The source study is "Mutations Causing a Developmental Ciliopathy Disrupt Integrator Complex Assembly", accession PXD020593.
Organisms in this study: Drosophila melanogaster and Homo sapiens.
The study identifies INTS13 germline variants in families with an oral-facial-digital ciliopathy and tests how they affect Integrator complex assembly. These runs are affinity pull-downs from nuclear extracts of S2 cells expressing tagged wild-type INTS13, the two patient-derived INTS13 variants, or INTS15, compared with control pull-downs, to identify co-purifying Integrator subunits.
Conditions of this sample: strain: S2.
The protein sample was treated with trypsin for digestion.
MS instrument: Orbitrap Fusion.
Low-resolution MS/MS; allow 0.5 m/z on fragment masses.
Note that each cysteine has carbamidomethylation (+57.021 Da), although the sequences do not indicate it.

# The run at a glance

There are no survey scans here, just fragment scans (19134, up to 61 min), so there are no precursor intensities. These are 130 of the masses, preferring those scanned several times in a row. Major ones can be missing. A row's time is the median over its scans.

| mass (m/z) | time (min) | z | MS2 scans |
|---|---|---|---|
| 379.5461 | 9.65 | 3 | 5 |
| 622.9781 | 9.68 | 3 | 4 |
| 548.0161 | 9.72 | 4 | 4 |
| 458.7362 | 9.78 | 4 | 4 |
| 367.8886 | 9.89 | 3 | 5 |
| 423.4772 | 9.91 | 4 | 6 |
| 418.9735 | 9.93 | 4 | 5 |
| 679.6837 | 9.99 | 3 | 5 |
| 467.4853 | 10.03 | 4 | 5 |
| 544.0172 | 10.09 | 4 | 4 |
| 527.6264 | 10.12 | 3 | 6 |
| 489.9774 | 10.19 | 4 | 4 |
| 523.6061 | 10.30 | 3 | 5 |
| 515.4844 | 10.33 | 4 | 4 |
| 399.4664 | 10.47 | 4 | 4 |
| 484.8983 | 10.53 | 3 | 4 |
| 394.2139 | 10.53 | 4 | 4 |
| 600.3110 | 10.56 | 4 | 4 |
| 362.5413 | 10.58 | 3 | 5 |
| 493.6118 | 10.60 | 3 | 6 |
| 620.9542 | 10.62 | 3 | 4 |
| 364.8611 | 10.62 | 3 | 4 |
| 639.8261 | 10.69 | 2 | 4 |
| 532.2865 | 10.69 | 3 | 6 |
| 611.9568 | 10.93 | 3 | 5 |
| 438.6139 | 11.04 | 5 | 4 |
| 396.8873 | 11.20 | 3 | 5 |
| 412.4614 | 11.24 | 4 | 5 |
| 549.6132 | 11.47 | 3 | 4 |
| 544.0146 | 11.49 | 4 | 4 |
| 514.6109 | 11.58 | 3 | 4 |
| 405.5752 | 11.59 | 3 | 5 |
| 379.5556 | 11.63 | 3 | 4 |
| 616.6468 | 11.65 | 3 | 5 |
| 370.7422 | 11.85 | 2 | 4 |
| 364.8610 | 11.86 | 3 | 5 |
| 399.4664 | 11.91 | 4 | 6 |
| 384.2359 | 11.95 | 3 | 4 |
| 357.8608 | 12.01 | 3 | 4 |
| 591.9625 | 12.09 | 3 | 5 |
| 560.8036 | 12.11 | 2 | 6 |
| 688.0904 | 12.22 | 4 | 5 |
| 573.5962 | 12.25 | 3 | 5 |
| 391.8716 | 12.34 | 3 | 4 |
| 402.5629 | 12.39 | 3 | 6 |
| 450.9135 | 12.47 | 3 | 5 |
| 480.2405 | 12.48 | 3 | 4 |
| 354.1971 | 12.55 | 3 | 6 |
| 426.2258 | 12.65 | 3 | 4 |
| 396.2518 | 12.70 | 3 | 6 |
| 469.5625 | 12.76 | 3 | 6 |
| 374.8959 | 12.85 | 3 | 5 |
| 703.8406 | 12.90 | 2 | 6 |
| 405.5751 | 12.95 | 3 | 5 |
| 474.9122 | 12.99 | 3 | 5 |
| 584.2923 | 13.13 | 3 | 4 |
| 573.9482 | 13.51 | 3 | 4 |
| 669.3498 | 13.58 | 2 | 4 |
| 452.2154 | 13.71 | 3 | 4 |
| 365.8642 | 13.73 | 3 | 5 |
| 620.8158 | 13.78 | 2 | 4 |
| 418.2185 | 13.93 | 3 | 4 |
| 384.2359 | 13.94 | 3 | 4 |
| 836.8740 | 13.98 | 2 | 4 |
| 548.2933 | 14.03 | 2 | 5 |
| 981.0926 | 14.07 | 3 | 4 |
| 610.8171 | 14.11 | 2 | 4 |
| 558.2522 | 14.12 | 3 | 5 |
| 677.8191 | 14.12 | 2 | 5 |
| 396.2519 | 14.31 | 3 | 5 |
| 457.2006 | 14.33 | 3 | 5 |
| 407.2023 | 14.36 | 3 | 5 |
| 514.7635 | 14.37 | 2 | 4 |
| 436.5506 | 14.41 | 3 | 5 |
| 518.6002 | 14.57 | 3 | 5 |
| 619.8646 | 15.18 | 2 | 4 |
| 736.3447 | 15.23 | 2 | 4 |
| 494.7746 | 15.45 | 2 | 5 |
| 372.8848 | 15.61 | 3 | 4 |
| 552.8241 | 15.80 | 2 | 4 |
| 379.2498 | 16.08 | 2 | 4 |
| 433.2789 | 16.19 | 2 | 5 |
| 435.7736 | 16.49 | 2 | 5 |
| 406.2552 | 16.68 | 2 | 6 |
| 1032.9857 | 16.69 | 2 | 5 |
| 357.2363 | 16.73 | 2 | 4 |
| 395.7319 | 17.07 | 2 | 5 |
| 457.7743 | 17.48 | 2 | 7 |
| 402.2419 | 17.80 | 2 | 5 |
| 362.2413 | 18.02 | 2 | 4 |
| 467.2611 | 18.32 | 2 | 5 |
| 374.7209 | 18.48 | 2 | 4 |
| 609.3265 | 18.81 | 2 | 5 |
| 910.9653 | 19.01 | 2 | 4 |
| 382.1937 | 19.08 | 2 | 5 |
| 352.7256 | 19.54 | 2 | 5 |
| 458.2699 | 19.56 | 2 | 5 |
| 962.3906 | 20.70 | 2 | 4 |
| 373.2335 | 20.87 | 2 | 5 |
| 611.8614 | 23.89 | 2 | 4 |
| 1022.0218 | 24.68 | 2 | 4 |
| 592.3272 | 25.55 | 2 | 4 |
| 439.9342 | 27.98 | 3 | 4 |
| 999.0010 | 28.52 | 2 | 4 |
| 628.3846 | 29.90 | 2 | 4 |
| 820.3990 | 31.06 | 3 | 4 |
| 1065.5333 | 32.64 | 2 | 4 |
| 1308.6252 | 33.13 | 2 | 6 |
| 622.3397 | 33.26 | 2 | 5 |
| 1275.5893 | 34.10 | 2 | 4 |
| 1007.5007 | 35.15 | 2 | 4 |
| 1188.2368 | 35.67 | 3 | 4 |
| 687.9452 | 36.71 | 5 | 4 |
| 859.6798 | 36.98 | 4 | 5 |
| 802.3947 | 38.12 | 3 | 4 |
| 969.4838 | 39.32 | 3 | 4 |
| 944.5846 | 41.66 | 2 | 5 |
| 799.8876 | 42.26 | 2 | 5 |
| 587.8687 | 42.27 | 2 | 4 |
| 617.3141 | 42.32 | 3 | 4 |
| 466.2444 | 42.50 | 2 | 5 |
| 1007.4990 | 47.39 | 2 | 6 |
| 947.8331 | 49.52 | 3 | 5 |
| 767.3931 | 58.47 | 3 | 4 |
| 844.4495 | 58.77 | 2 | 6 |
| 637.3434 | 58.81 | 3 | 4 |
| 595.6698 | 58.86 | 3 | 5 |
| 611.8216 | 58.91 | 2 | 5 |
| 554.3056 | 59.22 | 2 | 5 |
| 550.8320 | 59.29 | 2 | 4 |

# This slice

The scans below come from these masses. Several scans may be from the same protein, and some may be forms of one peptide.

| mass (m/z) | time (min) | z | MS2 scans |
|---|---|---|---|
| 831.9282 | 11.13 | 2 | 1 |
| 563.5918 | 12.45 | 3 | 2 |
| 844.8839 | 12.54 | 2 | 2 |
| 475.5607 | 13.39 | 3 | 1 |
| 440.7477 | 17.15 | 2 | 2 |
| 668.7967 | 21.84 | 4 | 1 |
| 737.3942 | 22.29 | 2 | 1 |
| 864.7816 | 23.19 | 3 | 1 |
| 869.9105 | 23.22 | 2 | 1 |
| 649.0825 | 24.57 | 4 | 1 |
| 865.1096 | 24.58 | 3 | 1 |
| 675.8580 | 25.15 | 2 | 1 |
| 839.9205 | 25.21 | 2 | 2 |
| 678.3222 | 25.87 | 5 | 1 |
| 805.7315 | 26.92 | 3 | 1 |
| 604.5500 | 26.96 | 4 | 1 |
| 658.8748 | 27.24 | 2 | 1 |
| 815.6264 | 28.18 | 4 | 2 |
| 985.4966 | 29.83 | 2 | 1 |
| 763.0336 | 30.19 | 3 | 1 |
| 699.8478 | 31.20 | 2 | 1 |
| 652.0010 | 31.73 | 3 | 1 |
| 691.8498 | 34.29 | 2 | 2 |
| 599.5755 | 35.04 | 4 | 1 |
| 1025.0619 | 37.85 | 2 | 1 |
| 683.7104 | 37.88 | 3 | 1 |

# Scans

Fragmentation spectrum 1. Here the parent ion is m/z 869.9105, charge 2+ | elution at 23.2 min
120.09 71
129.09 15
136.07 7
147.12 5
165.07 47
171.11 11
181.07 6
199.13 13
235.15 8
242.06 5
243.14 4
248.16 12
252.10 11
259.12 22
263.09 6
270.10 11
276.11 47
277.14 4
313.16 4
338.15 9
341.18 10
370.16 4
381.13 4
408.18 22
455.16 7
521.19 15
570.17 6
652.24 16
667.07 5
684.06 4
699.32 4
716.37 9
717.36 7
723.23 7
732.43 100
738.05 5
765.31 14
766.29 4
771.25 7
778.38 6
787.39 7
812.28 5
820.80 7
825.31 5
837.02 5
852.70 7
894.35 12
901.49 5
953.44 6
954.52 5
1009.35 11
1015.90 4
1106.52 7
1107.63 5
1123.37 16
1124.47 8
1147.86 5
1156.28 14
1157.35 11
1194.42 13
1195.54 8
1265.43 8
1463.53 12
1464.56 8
Peak assignments: y1 +K = 147.12, y2 +T = 248.16, y3 +C = 408.18, y4 +L = 521.19, y5 +M = 652.24, y6 +L = 765.31, y7 +E = 894.35, y8 +D = 1009.35, y9 +N = 1123.37, y10 +A = 1194.42, y11 +A = 1265.43, y13 +PT = 1463.53, y13^2+ = 732.43, b2 +FQ = 276.11, y1-H2O = 129.09, y9-NH3 = 1106.52, y13-H2O^2+ = 723.23, b2-NH3 = 259.12, y6 iso1 = 766.29, y9-NH3 iso1 = 1107.63, y9 iso1 = 1124.47, y10 iso1 = 1195.54, y13 iso1 = 1464.56
What it could be: {"FQPTAANDELMLCTK": 0.99}
From: Integrator complex subunit 5 (omd, Q9VFS6)

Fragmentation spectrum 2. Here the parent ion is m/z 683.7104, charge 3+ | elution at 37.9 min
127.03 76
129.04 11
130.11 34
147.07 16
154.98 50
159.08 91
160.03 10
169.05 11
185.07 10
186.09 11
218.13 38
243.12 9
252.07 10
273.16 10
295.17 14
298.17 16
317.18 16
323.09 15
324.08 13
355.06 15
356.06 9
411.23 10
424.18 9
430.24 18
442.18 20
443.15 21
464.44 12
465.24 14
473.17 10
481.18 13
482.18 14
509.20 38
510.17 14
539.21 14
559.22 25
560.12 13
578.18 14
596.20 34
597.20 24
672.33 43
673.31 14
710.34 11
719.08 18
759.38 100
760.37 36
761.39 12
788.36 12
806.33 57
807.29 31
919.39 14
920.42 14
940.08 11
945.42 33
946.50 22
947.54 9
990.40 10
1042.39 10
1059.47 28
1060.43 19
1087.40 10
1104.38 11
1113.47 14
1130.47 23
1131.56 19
Peak assignments: y1 +K = 147.07, y2 +A = 218.13, y3 +V = 317.18, y4 +L = 430.24, y5 +E = 559.22, y6 +L = 672.33, y7 +S = 759.38, y8 +W = 945.42, y8^2+ = 473.17, y9 +N = 1059.47, y10 +A = 1130.47, b2 +GP = 154.98, b3 +P = 252.07, b4 +A = 323.09, b5 +W = 509.20, b6 +S = 596.20, b8 +PL = 806.33, b9 +I = 919.39, b10 +A = 990.40, y1-H2O = 129.04, y10-NH3 = 1113.47, b6-H2O = 578.18, b8-H2O = 788.36, a2 = 127.03, a5 = 481.18, imm W = 159.08, b5 iso1 = 510.17, y5 iso1 = 560.12, y6 iso1 = 673.31, y7 iso1 = 760.37, b8 iso1 = 807.29, y8 iso1 = 946.50, y9 iso1 = 1060.43, y10 iso1 = 1131.56
What it could be: {"GPPAWSPLIANWSLELVAK": 0.99}
From: Integrator complex subunit 5 (omd, Q9VFS6)

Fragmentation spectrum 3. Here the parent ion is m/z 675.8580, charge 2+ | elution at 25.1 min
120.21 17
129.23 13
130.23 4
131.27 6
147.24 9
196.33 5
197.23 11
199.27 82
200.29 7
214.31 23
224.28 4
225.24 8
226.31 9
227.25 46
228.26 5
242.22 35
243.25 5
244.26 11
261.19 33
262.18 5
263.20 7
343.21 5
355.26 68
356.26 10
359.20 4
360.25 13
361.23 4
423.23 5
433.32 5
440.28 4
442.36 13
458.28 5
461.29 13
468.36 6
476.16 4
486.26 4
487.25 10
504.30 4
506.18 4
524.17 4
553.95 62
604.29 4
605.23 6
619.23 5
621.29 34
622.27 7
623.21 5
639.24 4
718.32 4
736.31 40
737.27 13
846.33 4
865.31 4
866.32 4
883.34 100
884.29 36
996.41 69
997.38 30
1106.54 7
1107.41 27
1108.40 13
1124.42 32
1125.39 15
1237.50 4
Peak assignments: y1 +K = 147.24, y2 +N = 261.19, y3 +V = 360.25, y4 +T = 461.29, y5 +C = 621.29, y6 +D = 736.31, y7 +F = 883.34, y7^2+ = 442.36, y8 +I = 996.41, y9 +Q = 1124.42, y10 +L = 1237.50, y10^2+ = 619.23, b2 +IL = 227.25, b3 +Q = 355.26, b4 +I = 468.36, y1-H2O = 129.23, y3-NH3 = 343.21, y5-NH3 = 604.29, y6-H2O = 718.32, y7-H2O = 865.31, y7-NH3 = 866.32, y9-H2O = 1106.54, y9-H2O^2+ = 553.95, a2 = 199.27, a4 = 440.28, imm F = 120.21, b3 iso1 = 356.26, y3 iso1 = 361.23, y5 iso1 = 622.27, y6 iso1 = 737.27, y7 iso1 = 884.29, y8 iso1 = 997.38, y9 iso1 = 1125.39
What it could be: {"ILQIFDCTVNK": 0.99}
From: Integrator complex subunit 5 (omd, Q9VFS6)

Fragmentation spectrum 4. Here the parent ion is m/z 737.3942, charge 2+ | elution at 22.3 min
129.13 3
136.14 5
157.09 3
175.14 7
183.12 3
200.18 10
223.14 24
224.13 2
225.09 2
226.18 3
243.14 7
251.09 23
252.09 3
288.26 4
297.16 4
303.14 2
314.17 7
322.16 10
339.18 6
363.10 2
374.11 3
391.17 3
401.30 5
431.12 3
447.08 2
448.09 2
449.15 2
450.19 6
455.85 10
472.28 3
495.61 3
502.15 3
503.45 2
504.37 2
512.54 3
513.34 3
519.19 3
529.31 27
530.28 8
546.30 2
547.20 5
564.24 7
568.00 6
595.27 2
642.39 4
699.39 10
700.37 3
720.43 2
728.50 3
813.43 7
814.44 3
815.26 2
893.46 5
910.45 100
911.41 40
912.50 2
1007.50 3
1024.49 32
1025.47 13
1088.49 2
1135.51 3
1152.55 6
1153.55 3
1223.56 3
Peak assignments: y1 +R = 175.14, y2 +I = 288.26, y3 +L = 401.30, y4 +A = 472.28, y5 +G = 529.31, y6 +I = 642.39, y7 +G = 699.39, y8 +N = 813.43, y9 +P = 910.45, y9^2+ = 455.85, y10 +N = 1024.49, y11 +Q = 1152.55, b2 +SY = 251.09, b3 +A = 322.16, b4 +Q = 450.19, b5 +N = 564.24, y1-H2O = 157.09, y9-NH3 = 893.46, y10-NH3 = 1007.50, y11-NH3 = 1135.51, b5-H2O = 546.30, b5-NH3 = 547.20, a2 = 223.14, p-H2O^2+ = 728.50, imm Y = 136.14, y5 iso1 = 530.28, y7 iso1 = 700.37, y9 iso1 = 911.41, y10 iso1 = 1025.47, y11 iso1 = 1153.55
What it could be: {"SYAQNPNGIGALIR": 0.99}
From: Integrator complex subunit 5 (omd, Q9VFS6)

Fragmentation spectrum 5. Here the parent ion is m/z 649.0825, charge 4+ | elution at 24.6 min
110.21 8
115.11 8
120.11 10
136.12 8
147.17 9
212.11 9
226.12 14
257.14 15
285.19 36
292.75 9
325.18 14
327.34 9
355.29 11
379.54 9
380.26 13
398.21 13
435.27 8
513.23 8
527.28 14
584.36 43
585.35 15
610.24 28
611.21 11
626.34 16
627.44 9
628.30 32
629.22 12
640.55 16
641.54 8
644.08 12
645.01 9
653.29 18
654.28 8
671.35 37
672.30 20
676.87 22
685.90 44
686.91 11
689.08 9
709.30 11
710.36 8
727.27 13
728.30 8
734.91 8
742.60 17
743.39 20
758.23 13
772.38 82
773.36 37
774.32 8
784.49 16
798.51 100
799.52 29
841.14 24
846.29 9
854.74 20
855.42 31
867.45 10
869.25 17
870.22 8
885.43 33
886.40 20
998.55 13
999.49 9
Peak assignments: y1 +K = 147.17, y5 = 584.36, y5^2+ = 292.75, y6 +S = 671.35, y7 +T = 772.38, y8 +L = 885.43, y9 +L = 998.55, b2 +HF = 285.19, b3 +I = 398.21, b4 +E = 527.28, b5 +T = 628.30, b12^2+ = 685.90, b14^2+ +PQ = 798.51, b15^2+ +L = 854.74, y8-H2O = 867.45, b3-H2O = 380.26, b5-H2O = 610.24, b6-H2O = 709.30, b12-H2O^2+ = 676.87, a2 = 257.14, imm F = 120.11, y5 iso1 = 585.35, b5-H2O iso1 = 611.21, b5 iso1 = 629.22, y6 iso1 = 672.30, y7 iso1 = 773.36, y8 iso1 = 886.40, y9 iso1 = 999.49
What it could be: {"HFIETVSN[+0.9840]GHSCPQLLTSPNLIK": 0.90}
From: Integrator complex subunit 5 (omd, Q9VFS6)

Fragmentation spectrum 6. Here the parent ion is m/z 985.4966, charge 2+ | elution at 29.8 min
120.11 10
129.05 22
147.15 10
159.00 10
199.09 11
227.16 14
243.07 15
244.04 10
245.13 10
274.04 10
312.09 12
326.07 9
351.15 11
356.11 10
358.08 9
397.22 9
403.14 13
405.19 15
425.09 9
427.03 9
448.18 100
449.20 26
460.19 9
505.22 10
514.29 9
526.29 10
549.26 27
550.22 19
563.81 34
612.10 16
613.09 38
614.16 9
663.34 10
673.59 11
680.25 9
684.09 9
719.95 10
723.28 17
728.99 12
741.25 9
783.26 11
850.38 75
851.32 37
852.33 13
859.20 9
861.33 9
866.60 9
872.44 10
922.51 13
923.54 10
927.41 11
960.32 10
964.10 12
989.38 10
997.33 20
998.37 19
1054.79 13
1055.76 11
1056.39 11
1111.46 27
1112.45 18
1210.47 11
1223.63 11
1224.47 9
Peak assignments: y1 +K = 147.15, y3 +GF = 351.15, y4 +P = 448.18, y5 +T = 549.26, y8 +PGF = 850.38, y9 +F = 997.33, y10 +N = 1111.46, y11 +V = 1210.47, y17^2+ = 872.44, b2 +LL = 227.16, b7 = 613.09, y1-H2O = 129.05, a2 = 199.09, imm F = 120.11, y4 iso1 = 449.20, b7 iso1 = 614.16, y8 iso1 = 851.32, y10 iso1 = 1112.45
What it could be: {"LLGGQSGM[+15.9949]VNFPGFTPGFK": 0.99}
From: Integrator complex subunit 5 (omd, Q9VFS6)

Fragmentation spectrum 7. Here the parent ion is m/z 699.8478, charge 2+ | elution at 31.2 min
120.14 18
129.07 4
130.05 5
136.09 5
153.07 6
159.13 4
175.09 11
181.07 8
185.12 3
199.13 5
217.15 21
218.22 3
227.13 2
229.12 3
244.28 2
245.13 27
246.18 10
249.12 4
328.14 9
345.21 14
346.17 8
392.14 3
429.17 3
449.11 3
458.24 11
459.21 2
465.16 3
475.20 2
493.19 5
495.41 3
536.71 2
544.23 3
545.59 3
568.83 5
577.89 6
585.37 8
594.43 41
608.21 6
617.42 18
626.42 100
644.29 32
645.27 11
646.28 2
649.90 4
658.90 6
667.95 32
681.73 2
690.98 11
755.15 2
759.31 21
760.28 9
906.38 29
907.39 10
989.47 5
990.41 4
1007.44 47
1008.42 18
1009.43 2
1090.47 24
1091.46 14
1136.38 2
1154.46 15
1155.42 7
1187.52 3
Peak assignments: y1 +R = 175.09, y3 +VA = 345.21, y4 +I = 458.24, y5 +W = 644.29, y6 +D = 759.31, y7 +F = 906.38, y8 +T = 1007.44, y9 +M[+15.9949] = 1154.46, y9^2+ = 577.89, y10^2+ +P = 626.42, b2 +FP = 245.13, b3 +M[+15.9949] = 392.14, b4 +T = 493.19, b6 +FD = 755.15, y2-NH3 = 229.12, y3-NH3 = 328.14, y8-H2O = 989.47, y10-H2O^2+ = 617.42, b2-H2O = 227.13, b4-H2O = 475.20, a2 = 217.15, a4 = 465.16, p-H2O^2+ = 690.98, imm W = 159.13, y4 iso1 = 459.21, y5 iso1 = 645.27, y6 iso1 = 760.28, y7 iso1 = 907.39, y8 iso1 = 1008.42, y9 iso1 = 1155.42
What it could be: {"FPM[+15.9949]TFDWIVAR": 0.99}
From: Integrator complex subunit 5 (omd, Q9VFS6)

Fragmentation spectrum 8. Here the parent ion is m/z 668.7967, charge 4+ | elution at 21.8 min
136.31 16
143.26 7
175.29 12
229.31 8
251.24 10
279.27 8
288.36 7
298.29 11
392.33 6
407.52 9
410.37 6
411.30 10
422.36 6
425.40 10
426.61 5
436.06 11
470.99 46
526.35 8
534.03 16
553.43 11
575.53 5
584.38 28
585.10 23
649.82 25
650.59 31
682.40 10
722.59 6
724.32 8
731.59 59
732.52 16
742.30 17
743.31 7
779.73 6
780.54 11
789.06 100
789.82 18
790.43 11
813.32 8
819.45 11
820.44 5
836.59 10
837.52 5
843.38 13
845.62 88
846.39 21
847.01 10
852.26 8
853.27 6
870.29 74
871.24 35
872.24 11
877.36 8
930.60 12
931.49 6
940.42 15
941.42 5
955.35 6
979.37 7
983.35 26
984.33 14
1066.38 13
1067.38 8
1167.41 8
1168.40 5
Peak assignments: y1 +R = 175.29, y2 +L = 288.36, y3 +H = 425.40, y4 +Q = 553.43, y5 +E = 682.40, y6 +H = 819.45, y6^2+ = 410.37, y7 +C = 979.37, y8 +S = 1066.38, y8^2+ = 534.03, y9 +T = 1167.41, y9^2+ = 584.38, y10^2+ +M = 649.82, y11^2+ +Y = 731.59, y12^2+ +D = 789.06, y13^2+ +L = 845.62, y15^2+ +GI = 930.60, b3 +CHL = 411.30, b6 +DSE = 742.30, b7 +A = 813.32, b7^2+ = 407.52, b8 +G = 870.29, b8^2+ = 436.06, b9 +I = 983.35, b6-H2O = 724.32, b8-H2O = 852.26, a5 = 585.10, a9 = 955.35, b2 or b5-H2O^2+ = 298.29, b6 iso1 = 743.31, y6 iso1 = 820.44, b8 iso1 = 871.24, b9 iso1 = 984.33, y8 iso1 = 1067.38, y9 iso1 = 1168.40
What it could be: {"CHLDSEAGILDYMTSCHEQHLR": 0.99}
From: Integrator complex subunit 5 (omd, Q9VFS6)

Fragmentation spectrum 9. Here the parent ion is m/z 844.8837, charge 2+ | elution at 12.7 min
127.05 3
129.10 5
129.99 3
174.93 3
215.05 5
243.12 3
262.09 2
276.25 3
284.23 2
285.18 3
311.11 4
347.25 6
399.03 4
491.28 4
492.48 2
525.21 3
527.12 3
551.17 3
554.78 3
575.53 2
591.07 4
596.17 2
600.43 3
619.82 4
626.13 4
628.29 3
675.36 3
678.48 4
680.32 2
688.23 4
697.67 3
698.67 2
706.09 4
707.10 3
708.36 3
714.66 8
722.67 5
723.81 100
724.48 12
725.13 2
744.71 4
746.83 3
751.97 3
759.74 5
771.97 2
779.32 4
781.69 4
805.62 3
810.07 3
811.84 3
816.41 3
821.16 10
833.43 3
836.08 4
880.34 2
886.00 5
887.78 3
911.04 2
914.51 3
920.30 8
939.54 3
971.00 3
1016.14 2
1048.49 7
Peak assignments: y1 +R = 174.93, y2 +T = 276.25, y3 +A = 347.25, y5 +ED = 591.07, y6 +D = 706.09, y7 +D = 821.16, y8 +V = 920.30, y9 +K = 1048.49, y13^2+ = 723.81, b2 +LE = 243.12, y6-H2O = 688.23, a2 = 215.05
What it could be: {"LEPGEDKVDDEDATR": 0.99}
From: Integrator complex subunit 5 (omd, Q9VFS6)

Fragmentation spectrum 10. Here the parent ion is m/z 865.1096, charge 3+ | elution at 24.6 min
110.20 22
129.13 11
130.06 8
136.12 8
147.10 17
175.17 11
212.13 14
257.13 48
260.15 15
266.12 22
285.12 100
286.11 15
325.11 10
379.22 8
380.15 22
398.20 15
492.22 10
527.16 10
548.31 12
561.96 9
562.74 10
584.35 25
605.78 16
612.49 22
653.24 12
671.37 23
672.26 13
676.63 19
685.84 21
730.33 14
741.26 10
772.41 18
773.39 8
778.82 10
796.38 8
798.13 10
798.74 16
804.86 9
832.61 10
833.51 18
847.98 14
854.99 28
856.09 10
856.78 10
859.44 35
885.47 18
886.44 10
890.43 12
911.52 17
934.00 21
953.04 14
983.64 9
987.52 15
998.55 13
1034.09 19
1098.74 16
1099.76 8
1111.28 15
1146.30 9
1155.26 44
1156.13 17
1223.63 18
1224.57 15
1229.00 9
Same neutral mass as scan 5, in a different charge state and at about the same time. Recurring here: that scan's b12^2+, b15^2+, y1, y5, y6, y7, y8 and y9.
Peak assignments: y1 +K = 147.10, y2 +I = 260.15, y5 +PNL = 584.35, y6 +S = 671.37, y7 +T = 772.41, y8 +L = 885.47, y9 +L = 998.55, y11 +PQ = 1223.63, y11^2+ = 612.49, y14^2+ +HSC = 804.86, y16^2+ +N[+0.9840]G = 890.43, y17^2+ +S = 934.00, y18^2+ +V = 983.64, y19^2+ +T = 1034.09, y20^2+ +E = 1098.74, y21^2+ +I = 1155.26, b2 +HF = 285.12, b3 +I = 398.20, b4 +E = 527.16, b11^2+ = 605.78, b12^2+ +C = 685.84, b15^2+ +PQL = 854.99, b16^2+ +L = 911.52, b20^2+ = 1111.28, b3-H2O = 380.15, b7-H2O = 796.38, b17-H2O^2+ = 953.04, a2 = 257.13, p-H2O^3+ = 859.44, y7 iso1 = 773.39, y8 iso1 = 886.44, y11 iso1 = 1224.57
What it could be: {"HFIETVSN[+0.9840]GHSCPQLLTSPNLIK": 0.80, "other": 0.20}
From: Integrator complex subunit 5 (omd, Q9VFS6), if the peptide is right

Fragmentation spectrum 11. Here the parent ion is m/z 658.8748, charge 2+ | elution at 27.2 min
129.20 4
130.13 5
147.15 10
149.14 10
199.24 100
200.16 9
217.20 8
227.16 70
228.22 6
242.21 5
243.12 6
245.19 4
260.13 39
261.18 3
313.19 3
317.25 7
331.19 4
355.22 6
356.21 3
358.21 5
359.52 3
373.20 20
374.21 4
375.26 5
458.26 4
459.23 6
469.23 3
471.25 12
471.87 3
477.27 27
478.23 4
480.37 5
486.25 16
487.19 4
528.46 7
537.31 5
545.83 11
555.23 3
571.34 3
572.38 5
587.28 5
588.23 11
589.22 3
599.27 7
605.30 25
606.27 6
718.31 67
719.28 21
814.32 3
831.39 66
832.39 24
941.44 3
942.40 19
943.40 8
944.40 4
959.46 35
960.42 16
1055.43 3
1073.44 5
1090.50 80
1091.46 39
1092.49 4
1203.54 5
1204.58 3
Peak assignments: y1 +K = 147.15, y2 +I = 260.13, y3 +G = 317.25, y4 +C = 477.27, y5 +Q = 605.30, y6 +L = 718.31, y7 +I = 831.39, y8 +Q = 959.46, y8^2+ = 480.37, y9 +M = 1090.50, y9^2+ = 545.83, y10 +I = 1203.54, b2 +II = 227.16, b3 +M = 358.21, b4 +Q = 486.25, b5 +I = 599.27, y1-NH3 = 130.13, y2-H2O = 242.21, y2-NH3 = 243.12, y4-H2O = 459.23, y5-H2O = 587.28, y5-NH3 = 588.23, y7-NH3 = 814.32, y8-H2O = 941.44, y8-NH3 = 942.40, y9-NH3 = 1073.44, b4-NH3 = 469.23, a2 = 199.24, a4 = 458.26, a5 = 571.34, y4 iso1 = 478.23, b4 iso1 = 487.19, y5-NH3 iso1 = 589.22, y5 iso1 = 606.27, y6 iso1 = 719.28, y7 iso1 = 832.39, y8-NH3 iso1 = 943.40, y8 iso1 = 960.42, y9 iso1 = 1091.46, y10 iso1 = 1204.58
What it could be: {"IIMQILQCGIK": 0.99}
From: Integrator complex subunit 5 (omd, Q9VFS6)

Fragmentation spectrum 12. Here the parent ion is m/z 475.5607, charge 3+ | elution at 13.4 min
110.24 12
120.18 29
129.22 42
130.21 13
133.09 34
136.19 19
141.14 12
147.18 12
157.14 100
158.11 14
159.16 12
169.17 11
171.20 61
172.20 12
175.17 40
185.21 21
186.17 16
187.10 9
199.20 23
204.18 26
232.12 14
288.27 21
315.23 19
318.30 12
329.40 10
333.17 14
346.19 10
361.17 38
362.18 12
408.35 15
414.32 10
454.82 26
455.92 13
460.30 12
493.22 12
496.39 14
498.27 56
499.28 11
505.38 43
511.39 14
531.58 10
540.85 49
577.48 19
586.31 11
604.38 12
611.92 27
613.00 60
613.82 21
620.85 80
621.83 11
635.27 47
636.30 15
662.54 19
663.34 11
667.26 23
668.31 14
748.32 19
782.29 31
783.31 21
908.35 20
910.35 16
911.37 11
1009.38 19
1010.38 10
Peak assignments: y1 +R = 175.17, y2 +W = 361.17, y3 +H = 498.27, y4 +H = 635.27, y4^2+ = 318.30, y5 +L = 748.32, y6 +C = 908.35, y6^2+ = 454.82, y7 +T = 1009.38, y7^2+ = 505.38, y8^2+ +A = 540.85, y9^2+ +C = 620.85, b2 +AL = 185.21, a2 or y1-H2O = 157.14, y2 iso1 = 362.18, y3 iso1 = 499.28, y4 iso1 = 636.30, y7 iso1 = 1010.38
What it could be: {"ALCATCLHHWR": 0.99}
From: Integrator complex subunit 5 (omd, Q9VFS6)

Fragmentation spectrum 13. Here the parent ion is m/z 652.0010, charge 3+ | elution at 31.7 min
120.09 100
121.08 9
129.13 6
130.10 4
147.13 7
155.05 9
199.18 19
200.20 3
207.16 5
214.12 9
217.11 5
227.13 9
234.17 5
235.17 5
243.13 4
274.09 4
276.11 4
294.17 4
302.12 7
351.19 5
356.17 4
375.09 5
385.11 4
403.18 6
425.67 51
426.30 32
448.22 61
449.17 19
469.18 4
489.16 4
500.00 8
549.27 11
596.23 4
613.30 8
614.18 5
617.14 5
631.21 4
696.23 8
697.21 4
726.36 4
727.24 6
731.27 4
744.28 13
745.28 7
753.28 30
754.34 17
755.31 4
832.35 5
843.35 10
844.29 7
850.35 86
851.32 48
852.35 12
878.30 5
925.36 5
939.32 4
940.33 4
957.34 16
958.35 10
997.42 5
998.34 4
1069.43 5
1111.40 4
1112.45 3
Compared with scan 6, this peptide measures about 16.00 Da lighter. The peaks in common include that scan's b7, y1, y3, y4, y5, y8, y9 and y10.
Peak assignments: y1 +K = 147.13, y2 +F = 294.17, y3 +G = 351.19, y4 +P = 448.22, y5 +T = 549.27, y6 +F = 696.23, y7 +G = 753.28, y8 +P = 850.35, y8^2+ = 425.67, y9 +F = 997.42, y10 +N = 1111.40, b2 +LL = 227.13, b5 +GGQ = 469.18, b7 +SG = 613.30, b8 +M = 744.28, b9 +V = 843.35, b10 +N = 957.34, y2-H2O = 276.11, y8-H2O = 832.35, b7-NH3 = 596.23, b8-H2O = 726.36, b8-NH3 = 727.24, b10-NH3 = 940.33, a2 = 199.18, imm F = 120.09, y4 iso1 = 449.17, y6 iso1 = 697.21, b8 iso1 = 745.28, y7 iso1 = 754.34, y8 iso1 = 851.32, b10 iso1 = 958.35
What it could be: {"LLGGQSGMVNFPGFTPGFK": 0.99}
From: Integrator complex subunit 5 (omd, Q9VFS6)

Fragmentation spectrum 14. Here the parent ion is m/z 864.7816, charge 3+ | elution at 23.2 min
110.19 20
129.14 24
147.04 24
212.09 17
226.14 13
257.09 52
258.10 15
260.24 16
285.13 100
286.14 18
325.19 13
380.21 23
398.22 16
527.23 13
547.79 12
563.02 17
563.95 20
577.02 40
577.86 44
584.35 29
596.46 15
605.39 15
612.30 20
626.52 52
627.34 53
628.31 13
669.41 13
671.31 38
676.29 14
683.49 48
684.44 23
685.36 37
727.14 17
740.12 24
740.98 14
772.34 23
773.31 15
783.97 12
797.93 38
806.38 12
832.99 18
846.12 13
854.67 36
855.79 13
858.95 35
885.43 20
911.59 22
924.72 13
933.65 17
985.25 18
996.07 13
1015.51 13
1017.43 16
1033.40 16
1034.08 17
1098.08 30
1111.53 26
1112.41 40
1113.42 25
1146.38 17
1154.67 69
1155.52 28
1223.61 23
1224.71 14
Against scan 5, the neutral mass is about 0.98 Da lighter. The peaks in common include that scan's b3, b4, b15^2+, y1, y5, y6, y7 and y8.
Peak assignments: y1 +K = 147.04, y2 +I = 260.24, y5 +PNL = 584.35, y6 +S = 671.31, y7 +T = 772.34, y8 +L = 885.43, y11^2+ +PQL = 612.30, y15^2+ = 832.99, y17^2+ +SN = 933.65, y19^2+ +TV = 1033.40, y20^2+ +E = 1098.08, y21^2+ +I = 1154.67, b2 +HF = 285.13, b3 +I = 398.22, b4 +E = 527.23, b9 = 985.25, b11^2+ +HS = 605.39, b12^2+ +C = 685.36, b14^2+ +PQ = 797.93, b15^2+ +L = 854.67, b3-H2O = 380.21, b12-H2O^2+ = 676.29, b18-H2O^2+ = 996.07, a2 = 257.09, y12-H2O^2+ or y19-H2O^3+ = 683.49, y11 or b22^2+ = 1223.61, p-H2O^3+ = 858.95
What it could be: {"HFIETVSNGHSCPQLLTSPNLIK": 0.99}
From: Integrator complex subunit 5 (omd, Q9VFS6)

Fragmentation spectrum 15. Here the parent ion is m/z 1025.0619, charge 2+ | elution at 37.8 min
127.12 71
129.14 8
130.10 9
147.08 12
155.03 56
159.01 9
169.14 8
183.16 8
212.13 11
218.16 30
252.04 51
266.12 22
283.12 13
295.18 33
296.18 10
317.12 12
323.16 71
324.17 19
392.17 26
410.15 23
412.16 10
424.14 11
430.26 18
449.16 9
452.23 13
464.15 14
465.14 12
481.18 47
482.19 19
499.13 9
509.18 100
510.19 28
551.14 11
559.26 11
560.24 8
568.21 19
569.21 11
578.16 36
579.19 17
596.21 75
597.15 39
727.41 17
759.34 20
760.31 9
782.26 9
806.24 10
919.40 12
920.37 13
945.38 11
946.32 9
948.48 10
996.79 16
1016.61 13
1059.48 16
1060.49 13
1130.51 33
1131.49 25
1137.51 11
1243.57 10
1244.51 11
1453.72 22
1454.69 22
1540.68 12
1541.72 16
The same neutral mass as scan 2, in a different charge state and at about the same time. Shared peaks include scan 2's y2, y3, y4, y5, y7, y8, y9 and y10.
Peak assignments: y1 +K = 147.08, y2 +A = 218.16, y3 +V = 317.12, y4 +L = 430.26, y5 +E = 559.26, y7 +SL = 759.34, y8 +W = 945.38, y9 +N = 1059.48, y10 +A = 1130.51, y11 +I = 1243.57, y13 +PL = 1453.72, y13^2+ = 727.41, y14 +S = 1540.68, y17^2+ +PAW = 948.48, b2 +GP = 155.03, b3 +P = 252.04, b4 +A = 323.16, b5 +W = 509.18, b6 +S = 596.21, b8 +PL = 806.24, b9 +I = 919.40, y1-NH3 = 130.10, y4-H2O = 412.16, b6-H2O = 578.16, a2 = 127.12, a4 = 295.18, a5 = 481.18, a6 = 568.21, imm W = 159.01, b5 iso1 = 510.19, b6-H2O iso1 = 579.19, b6 iso1 = 597.15, y7 iso1 = 760.31, y8 iso1 = 946.32, y9 iso1 = 1060.49, y10 iso1 = 1131.49, y13 iso1 = 1454.69
What it could be: {"GPPAWSPLIANWSLELVAK": 0.99}
From: Integrator complex subunit 5 (omd, Q9VFS6)

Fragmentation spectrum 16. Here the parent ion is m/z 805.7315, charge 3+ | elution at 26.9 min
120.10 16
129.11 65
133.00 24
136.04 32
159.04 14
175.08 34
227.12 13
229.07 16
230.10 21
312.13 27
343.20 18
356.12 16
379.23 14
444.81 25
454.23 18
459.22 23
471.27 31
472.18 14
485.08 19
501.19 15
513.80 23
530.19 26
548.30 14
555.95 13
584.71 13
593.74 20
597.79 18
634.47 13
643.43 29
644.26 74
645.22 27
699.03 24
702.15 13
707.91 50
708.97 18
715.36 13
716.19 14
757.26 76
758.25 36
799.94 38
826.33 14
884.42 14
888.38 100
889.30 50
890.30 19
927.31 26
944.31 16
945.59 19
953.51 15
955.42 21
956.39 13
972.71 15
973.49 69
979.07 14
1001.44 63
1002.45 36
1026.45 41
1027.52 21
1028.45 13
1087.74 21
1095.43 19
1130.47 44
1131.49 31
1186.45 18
Peak assignments: y1 +R = 175.08, y2 +H = 312.13, y3 +F = 459.22, y3^2+ = 230.10, y4 +A = 530.19, y5 +N = 644.26, y6 +L = 757.26, y6^2+ = 379.23, y7 +M = 888.38, y7^2+ = 444.81, y8 +I = 1001.44, y8^2+ = 501.19, y9 +E = 1130.47, y18^2+ = 1087.74, b3 +KLT = 343.20, b4 +Q = 471.27, b7 +PEE = 826.33, b8 +E = 955.42, b9 +A = 1026.45, b9^2+ = 513.80, b10 +C = 1186.45, b10^2+ = 593.74, b11^2+ +V = 643.43, b12^2+ +E = 707.91, b17^2+ = 979.07, b4-NH3 = 454.23, b10-H2O^2+ = 584.71, b11-H2O^2+ = 634.47, p-H2O^3+ = 799.94, imm F = 120.10, y5 iso1 = 645.22, y6 iso1 = 758.25, y7 iso1 = 889.30, b8 iso1 = 956.39, y8 iso1 = 1002.45, b9 iso1 = 1027.52, y9 iso1 = 1131.49
What it could be: {"KLTQPEEEACVEIMLNAFHR": 0.99}
From: Integrator complex subunit 5 (omd, Q9VFS6)

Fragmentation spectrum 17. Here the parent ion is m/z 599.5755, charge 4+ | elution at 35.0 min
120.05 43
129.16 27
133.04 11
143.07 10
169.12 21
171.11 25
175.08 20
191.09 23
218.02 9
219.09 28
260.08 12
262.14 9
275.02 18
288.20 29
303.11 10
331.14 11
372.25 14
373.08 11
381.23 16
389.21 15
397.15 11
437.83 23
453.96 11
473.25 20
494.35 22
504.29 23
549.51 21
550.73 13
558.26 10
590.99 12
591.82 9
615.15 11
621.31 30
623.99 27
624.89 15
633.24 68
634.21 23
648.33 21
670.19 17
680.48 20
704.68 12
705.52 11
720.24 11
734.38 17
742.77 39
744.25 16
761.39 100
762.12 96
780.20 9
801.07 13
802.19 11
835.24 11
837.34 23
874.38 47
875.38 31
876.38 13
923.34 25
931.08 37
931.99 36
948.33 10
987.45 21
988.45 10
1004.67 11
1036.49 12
Peak assignments: y1 +R = 175.08, y2 +K = 303.11, y4 +GI = 473.25, y5 +C = 633.24, y6^2+ +Q = 381.23, y7 +L = 874.38, y7^2+ = 437.83, y8 +I = 987.45, y8^2+ = 494.35, y9^2+ +Q = 558.26, y10^2+ +M = 623.99, y11^2+ +I = 680.48, y13^2+ +KI = 801.07, y15^2+ +PY = 931.08, y16^2+ +F = 1004.67, y18^3+ +GC = 742.77, b2 +LG = 171.11, b8 = 923.34, b9 +I = 1036.49, b12^2+ +IMQ = 704.68, y6-NH3 = 744.25, a2 = 143.07, y6 or b13^2+ = 761.39, imm F = 120.05, y5 iso1 = 634.21, y7 iso1 = 875.38, y8 iso1 = 988.45
What it could be: {"LGGCFPYKIIMQILQCGIKR": 0.99}
From: Integrator complex subunit 5 (omd, Q9VFS6)

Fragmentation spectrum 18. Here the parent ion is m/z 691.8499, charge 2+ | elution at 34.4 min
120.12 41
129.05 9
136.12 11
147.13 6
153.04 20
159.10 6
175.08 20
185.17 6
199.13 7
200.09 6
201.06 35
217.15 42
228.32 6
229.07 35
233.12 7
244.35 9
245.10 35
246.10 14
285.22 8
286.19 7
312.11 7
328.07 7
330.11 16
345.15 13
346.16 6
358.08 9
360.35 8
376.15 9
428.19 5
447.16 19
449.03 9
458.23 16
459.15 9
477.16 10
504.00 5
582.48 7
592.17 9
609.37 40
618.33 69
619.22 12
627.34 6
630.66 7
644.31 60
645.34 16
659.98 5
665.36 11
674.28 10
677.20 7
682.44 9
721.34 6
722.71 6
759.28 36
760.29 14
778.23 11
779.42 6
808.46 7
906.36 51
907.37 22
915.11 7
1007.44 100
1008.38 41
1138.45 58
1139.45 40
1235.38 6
Relative to scan 7, this peptide measures about 16.00 Da lighter. Recurring here: that scan's b2, y1, y3, y4, y5, y6, y7 and y8. Shifted by that mass, divided by the ion's charge: that scan's b3 to 376.15, b4 to 477.16, y9 to 1138.45, y10^2+ to 618.33.
Peak assignments: y1 +R = 175.08, y2 +A = 246.10, y3 +V = 345.15, y4 +I = 458.23, y5 +W = 644.31, y6 +D = 759.28, y7 +F = 906.36, y8 +T = 1007.44, y9 +M = 1138.45, y10^2+ +P = 618.33, b2 +FP = 245.10, b3 +M = 376.15, b4 +T = 477.16, y2-NH3 = 229.07, y3-NH3 = 328.07, y5-NH3 = 627.34, y10-H2O^2+ = 609.37, b3-H2O = 358.08, b6-H2O = 721.34, a2 = 217.15, imm W = 159.10, y5 iso1 = 645.34, y6 iso1 = 760.29, y7 iso1 = 907.37, y8 iso1 = 1008.38, y9 iso1 = 1139.45
What it could be: {"FPMTFDWIVAR": 0.99}
From: Integrator complex subunit 5 (omd, Q9VFS6)

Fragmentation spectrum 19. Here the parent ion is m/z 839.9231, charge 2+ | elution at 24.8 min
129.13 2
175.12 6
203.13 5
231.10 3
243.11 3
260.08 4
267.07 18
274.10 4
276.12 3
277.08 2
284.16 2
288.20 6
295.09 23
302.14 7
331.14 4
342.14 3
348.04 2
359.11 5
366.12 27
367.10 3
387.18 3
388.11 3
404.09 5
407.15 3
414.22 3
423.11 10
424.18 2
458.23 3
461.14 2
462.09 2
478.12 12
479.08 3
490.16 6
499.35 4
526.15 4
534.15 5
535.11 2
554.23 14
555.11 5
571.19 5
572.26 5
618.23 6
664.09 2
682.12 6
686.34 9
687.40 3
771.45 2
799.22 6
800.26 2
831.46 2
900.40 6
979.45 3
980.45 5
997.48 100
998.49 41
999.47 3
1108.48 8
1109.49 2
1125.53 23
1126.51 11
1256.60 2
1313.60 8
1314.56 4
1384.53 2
Peak assignments: y1 +R = 175.12, y2 +L = 288.20, y3 +V = 387.18, y4 +A = 458.23, y5 +N = 572.26, y6 +N = 686.34, y8 +TL = 900.40, y9 +P = 997.48, y9^2+ = 499.35, y10 +Q = 1125.53, y11 +M = 1256.60, y12 +G = 1313.60, b2 +M[+15.9949]F = 295.09, b3 +A = 366.12, b4 +G = 423.11, b6 +MQ = 682.12, y9-H2O = 979.45, y9-NH3 = 980.45, y10-NH3 = 1108.48, b3-H2O = 348.04, a2 = 267.07, a5 = 526.15, b5 or y5-H2O = 554.23, b3 iso1 = 367.10, b4 iso1 = 424.18, y6 iso1 = 687.40, y9 iso1 = 998.49, y10-NH3 iso1 = 1109.49, y10 iso1 = 1126.51, y12 iso1 = 1314.56
What it could be: {"M[+15.9949]FAGMQPTLNNAVLR": 0.99}
From: Integrator complex subunit 5 (omd, Q9VFS6)

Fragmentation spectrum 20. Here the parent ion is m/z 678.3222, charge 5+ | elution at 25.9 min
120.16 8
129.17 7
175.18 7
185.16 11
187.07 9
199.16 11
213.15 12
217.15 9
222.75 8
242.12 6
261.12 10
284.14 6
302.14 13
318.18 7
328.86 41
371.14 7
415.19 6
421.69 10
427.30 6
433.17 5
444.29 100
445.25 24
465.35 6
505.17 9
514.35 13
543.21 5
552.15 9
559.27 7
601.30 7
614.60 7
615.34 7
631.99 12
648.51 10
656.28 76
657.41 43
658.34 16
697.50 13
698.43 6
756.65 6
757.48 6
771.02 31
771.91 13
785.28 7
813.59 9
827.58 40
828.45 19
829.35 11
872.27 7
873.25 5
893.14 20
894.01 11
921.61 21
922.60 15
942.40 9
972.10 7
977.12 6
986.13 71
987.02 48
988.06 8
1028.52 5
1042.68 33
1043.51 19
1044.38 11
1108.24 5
Peak assignments: y1 +R = 175.18, y4 +PTA = 444.29, y4^2+ = 222.75, y5 +D = 559.27, y6 +P = 656.28, y6^2+ = 328.86, y7 +E = 785.28, y8 +S = 872.27, b2 +KL = 242.12, b5 +STL = 543.21, b11^2+ = 631.99, b13^2+ +MF = 771.02, b14^2+ +I = 827.58, b15^2+ +M = 893.14, b16^2+ +G = 921.61, b17^2+ +E = 986.13, b18^2+ +L = 1042.68, b19^2+ +M = 1108.24, b7 or b12^2+ = 697.50, imm F = 120.16, y4 iso1 = 445.25, y6 iso1 = 657.41
What it could be: {"KLSTLGPHYHQMFIMGELMEGDSEPDPTAR": 0.99}
From: Integrator complex subunit 5 (omd, Q9VFS6)

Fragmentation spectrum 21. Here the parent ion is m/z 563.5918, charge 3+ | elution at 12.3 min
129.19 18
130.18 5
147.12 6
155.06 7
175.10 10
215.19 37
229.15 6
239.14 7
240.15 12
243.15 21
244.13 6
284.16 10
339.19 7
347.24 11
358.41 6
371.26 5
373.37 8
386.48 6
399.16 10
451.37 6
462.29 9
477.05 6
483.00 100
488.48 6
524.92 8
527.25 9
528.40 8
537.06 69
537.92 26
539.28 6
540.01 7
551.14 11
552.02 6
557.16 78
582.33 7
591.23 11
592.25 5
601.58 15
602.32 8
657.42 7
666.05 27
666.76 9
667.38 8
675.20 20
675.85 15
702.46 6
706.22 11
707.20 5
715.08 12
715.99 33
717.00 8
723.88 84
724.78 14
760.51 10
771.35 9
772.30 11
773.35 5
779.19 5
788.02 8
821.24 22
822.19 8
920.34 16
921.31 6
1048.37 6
The same neutral mass as scan 9, at another charge and at about the same time. Shared peaks include that scan's y1, y3, y5, y6, y7, y8, y9 and y13^2+.
Peak assignments: y1 +R = 175.10, y3 +AT = 347.24, y4 +D = 462.29, y5 +E = 591.23, y6 +D = 706.22, y7 +D = 821.24, y8 +V = 920.34, y9 +K = 1048.37, y9^2+ = 524.92, y10^2+ +D = 582.33, y12^2+ +GE = 675.20, y13^2+ +P = 723.88, y13^3+ = 483.00, b2 +LE = 243.15, a2 = 215.19, y12-NH3^2+ or y12-H2O^2+ = 666.76, y5 iso1 = 592.25, y7 iso1 = 822.19, y8 iso1 = 921.31
What it could be: {"LEPGEDKVDDEDATR": 0.99}
From: Integrator complex subunit 5 (omd, Q9VFS6)

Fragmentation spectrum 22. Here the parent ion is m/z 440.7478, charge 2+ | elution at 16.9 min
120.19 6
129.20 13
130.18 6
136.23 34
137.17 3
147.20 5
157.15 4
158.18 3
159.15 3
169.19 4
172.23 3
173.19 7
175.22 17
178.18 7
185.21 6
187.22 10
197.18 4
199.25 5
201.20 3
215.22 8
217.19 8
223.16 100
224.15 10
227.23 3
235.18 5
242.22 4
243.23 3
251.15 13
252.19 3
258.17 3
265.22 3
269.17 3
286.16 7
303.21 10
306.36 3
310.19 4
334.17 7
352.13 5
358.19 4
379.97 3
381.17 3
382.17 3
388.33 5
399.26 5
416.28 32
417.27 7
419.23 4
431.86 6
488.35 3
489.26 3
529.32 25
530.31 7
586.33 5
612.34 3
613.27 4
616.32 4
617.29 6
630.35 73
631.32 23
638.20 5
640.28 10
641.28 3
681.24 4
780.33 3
Peak assignments: y1 +R = 175.22, y2 +Q = 303.21, y3 +L = 416.28, y4 +L = 529.32, y5 +T = 630.35, b2 +SY = 251.15, b3 +T = 352.13, y1-H2O = 157.15, y2-NH3 = 286.16, y3-NH3 = 399.26, b3-H2O = 334.17, a2 = 223.16, imm Y = 136.23, y3 iso1 = 417.27, y4 iso1 = 530.31, y5 iso1 = 631.32
What it could be: {"SYTLLQR": 0.99}
From: Integrator complex subunit 5 (omd, Q9VFS6)

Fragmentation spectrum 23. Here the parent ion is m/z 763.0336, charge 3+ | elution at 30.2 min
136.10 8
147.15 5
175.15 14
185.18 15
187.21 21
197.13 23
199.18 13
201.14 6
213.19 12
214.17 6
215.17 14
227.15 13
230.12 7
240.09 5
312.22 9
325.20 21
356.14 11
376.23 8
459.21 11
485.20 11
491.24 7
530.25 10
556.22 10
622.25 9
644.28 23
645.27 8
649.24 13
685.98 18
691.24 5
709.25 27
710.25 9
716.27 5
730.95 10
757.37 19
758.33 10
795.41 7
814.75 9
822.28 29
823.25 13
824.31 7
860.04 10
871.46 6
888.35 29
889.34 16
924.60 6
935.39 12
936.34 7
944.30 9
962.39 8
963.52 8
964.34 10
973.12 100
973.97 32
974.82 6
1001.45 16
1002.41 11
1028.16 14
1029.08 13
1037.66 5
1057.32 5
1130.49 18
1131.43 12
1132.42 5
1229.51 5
Compared with scan 16, the neutral mass is about 128.09 Da lighter. Shared peaks include that scan's y3, y3^2+, y4, y5, y6, y7, y8 and y9. Shifted by that mass: scan 16's b3 to 215.17 (b2 here).
Peak assignments: y1 +R = 175.15, y2 +H = 312.22, y3 +F = 459.21, y3^2+ = 230.12, y4 +A = 530.25, y5 +N = 644.28, y6 +L = 757.37, y7 +M = 888.35, y8 +I = 1001.45, y9 +E = 1130.49, y10 +V = 1229.51, y12^2+ +AC = 730.95, y13^2+ +E = 795.41, y14^2+ +E = 860.04, y15^2+ +E = 924.60, y16^2+ +P = 973.12, y16^3+ = 649.24, b2 +LT = 215.17, b14^2+ = 822.28, y7-NH3 = 871.46, y17-H2O^2+ = 1028.16, b2-H2O = 197.13, b3-H2O = 325.20, b12-H2O^2+ = 691.24, y5 iso1 = 645.27, y6 iso1 = 758.33, y7 iso1 = 889.34, y8 iso1 = 1002.41, y9 iso1 = 1131.43
What it could be: {"LTQPEEEACVEIMLNAFHR": 0.99}
From: Integrator complex subunit 5 (omd, Q9VFS6)

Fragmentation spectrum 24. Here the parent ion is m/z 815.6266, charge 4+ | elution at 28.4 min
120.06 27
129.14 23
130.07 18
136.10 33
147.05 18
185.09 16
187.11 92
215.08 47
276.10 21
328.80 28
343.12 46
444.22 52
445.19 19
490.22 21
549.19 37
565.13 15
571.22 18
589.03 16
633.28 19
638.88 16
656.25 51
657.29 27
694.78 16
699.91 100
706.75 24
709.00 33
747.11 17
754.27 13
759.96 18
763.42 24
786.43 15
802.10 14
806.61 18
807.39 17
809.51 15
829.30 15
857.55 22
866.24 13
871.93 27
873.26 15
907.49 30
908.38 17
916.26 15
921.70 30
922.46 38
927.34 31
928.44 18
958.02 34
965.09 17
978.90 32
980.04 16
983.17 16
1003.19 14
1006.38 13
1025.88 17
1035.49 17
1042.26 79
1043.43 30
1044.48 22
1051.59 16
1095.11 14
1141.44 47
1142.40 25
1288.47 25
Relative to scan 20, the neutral mass is about 128.10 Da lighter. Recurring here: scan 20's y4, y6 and y6^2+. Shifted by that mass, divided by the ion's charge: scan 20's b13^2+ to 706.75 (b12^2+ here), b14^2+ to 763.42 (b13^2+ here), b15^2+ to 829.30 (b14^2+ here), b16^2+ to 857.55 (b15^2+ here), b17^2+ to 921.70 (b16^2+ here).
Peak assignments: y4 = 444.22, y6 +PD = 656.25, y6^2+ = 328.80, y15^2+ = 802.10, b9 = 1006.38, b11^2+ +QM = 633.28, b12^2+ +F = 706.75, b13^2+ +I = 763.42, b14^2+ +M = 829.30, b15^2+ +G = 857.55, b16^2+ +E = 921.70, b17^2+ +L = 978.90, imm F = 120.06, imm Y = 136.10, y4 iso1 = 445.19, y6 iso1 = 657.29
What it could be: {"LSTLGPHYHQMFIMGELMEGDSEPDPTAR": 0.90}
From: Integrator complex subunit 5 (omd, Q9VFS6)

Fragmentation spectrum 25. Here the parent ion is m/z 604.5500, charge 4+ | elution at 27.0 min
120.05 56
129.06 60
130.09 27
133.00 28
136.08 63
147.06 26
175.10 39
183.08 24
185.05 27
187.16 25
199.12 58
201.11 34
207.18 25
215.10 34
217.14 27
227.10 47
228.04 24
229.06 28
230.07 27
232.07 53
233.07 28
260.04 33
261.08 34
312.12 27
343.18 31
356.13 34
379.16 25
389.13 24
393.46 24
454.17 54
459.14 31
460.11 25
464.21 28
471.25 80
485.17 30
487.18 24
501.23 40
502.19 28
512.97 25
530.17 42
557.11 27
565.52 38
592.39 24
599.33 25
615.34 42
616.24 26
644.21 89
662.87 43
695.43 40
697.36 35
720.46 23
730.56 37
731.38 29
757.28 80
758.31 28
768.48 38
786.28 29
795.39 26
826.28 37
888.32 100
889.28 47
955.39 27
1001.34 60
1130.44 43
The same neutral mass as scan 16, at another charge and at about the same time. The peaks in common include scan 16's y4, y5, y6, y6^2+, y7, y8, y8^2+ and y9.
Peak assignments: y1 +R = 175.10, y2 +H = 312.12, y3 +F = 459.14, y4 +A = 530.17, y5 +N = 644.21, y6 +L = 757.28, y6^2+ = 379.16, y7 +M = 888.32, y8 +I = 1001.34, y8^2+ = 501.23, y9 +E = 1130.44, y10^2+ +V = 615.34, y11^2+ +C = 695.43, y12^2+ +A = 730.56, y13^2+ +E = 795.39, b3 +KLT = 343.18, b4 +Q = 471.25, b6 +PE = 697.36, b7 +E = 826.28, b8 +E = 955.39, y13-H2O^2+ = 786.28, b4-NH3 = 454.17, imm F = 120.05, y6 iso1 = 758.31, y7 iso1 = 889.28
What it could be: {"KLTQPEEEACVEIMLNAFHR": 0.99}
From: Integrator complex subunit 5 (omd, Q9VFS6)

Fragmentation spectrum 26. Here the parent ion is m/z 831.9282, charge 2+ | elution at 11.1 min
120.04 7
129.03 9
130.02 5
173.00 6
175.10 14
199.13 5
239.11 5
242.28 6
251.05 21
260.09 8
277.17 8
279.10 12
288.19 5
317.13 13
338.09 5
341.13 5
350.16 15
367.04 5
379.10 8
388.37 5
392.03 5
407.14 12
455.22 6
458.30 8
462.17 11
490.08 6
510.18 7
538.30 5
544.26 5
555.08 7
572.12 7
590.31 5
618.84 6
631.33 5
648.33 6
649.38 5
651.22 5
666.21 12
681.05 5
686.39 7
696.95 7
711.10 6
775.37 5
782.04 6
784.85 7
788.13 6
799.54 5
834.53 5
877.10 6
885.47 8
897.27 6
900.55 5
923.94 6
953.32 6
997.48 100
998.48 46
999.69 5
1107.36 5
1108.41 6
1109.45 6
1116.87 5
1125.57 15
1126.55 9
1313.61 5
Compared with scan 19, the neutral mass is about 15.99 Da lighter. The peaks in common include that scan's y1, y2, y4, y6, y8, y9, y10 and y12. Moved by the same mass: scan 19's b2 to 279.10, b3 to 350.16, b4 to 407.14, b6 to 666.21.
Peak assignments: y1 +R = 175.10, y2 +L = 288.19, y4 +AV = 458.30, y6 +NN = 686.39, y7 +L = 799.54, y8 +T = 900.55, y9 +P = 997.48, y10 +Q = 1125.57, y12 +GM = 1313.61, b2 +MF = 279.10, b3 +A = 350.16, b4 +G = 407.14, b5 +M = 538.30, b6 +Q = 666.21, a2 = 251.05, a4 = 379.10, a5 = 510.18, imm F = 120.04, y9 iso1 = 998.48, y10 iso1 = 1126.55
What it could be: {"MFAGMQPTLNNAVLR": 0.99}
From: Integrator complex subunit 5 (omd, Q9VFS6)

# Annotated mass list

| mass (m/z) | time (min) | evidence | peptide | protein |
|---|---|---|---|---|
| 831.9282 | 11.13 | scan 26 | MFAGMQPTLNNAVLR | omd |
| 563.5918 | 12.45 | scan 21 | LEPGEDKVDDEDATR | omd |
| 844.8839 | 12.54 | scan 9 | LEPGEDKVDDEDATR | omd |
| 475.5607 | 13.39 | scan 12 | ALCATCLHHWR | omd |
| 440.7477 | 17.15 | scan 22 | SYTLLQR | omd |
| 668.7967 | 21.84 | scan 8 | CHLDSEAGILDYMTSCHEQHLR | omd |
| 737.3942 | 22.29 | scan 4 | SYAQNPNGIGALIR | omd |
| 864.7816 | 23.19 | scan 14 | HFIETVSNGHSCPQLLTSPNLIK | omd |
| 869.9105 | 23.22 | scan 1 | FQPTAANDELMLCTK | omd |
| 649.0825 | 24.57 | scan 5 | HFIETVSN[+0.9840]GHSCPQLLTSPNLIK | omd |
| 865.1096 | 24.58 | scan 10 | HFIETVSN[+0.9840]GHSCPQLLTSPNLIK (uncertain) | omd, if the peptide is right |
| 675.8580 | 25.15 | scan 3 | ILQIFDCTVNK | omd |
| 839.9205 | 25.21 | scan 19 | M[+15.9949]FAGMQPTLNNAVLR | omd |
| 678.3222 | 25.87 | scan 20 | KLSTLGPHYHQMFIMGELMEGDSEPDPTAR | omd |
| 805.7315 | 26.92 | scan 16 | KLTQPEEEACVEIMLNAFHR | omd |
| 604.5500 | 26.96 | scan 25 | KLTQPEEEACVEIMLNAFHR | omd |
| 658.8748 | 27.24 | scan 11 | IIMQILQCGIK | omd |
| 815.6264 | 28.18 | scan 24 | LSTLGPHYHQMFIMGELMEGDSEPDPTAR | omd |
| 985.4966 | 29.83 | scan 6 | LLGGQSGM[+15.9949]VNFPGFTPGFK | omd |
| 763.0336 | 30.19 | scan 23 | LTQPEEEACVEIMLNAFHR | omd |
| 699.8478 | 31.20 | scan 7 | FPM[+15.9949]TFDWIVAR | omd |
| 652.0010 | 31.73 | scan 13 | LLGGQSGMVNFPGFTPGFK | omd |
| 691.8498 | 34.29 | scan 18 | FPMTFDWIVAR | omd |
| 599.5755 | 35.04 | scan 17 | LGGCFPYKIIMQILQCGIKR | omd |
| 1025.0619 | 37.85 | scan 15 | GPPAWSPLIANWSLELVAK | omd |
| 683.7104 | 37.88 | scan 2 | GPPAWSPLIANWSLELVAK | omd |

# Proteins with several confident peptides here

- Scans 1, 2, 3, 4, 5, 6, 7, 8, 9, 11, 12, 13, 14, 15, 16, 17, 18, 19, 20, 21, 22, 23, 24, 25 and 26: 18 peptides of Integrator complex subunit 5 (omd, Q9VFS6). These scans cover residues 12-34, 114-132, 170-220, 227-248, 315-329, 428-460, 525-535, 578-592, 650-656, 840-850, 857-871 and 958-987 of its 994 residues. Scan 10 may belong here too.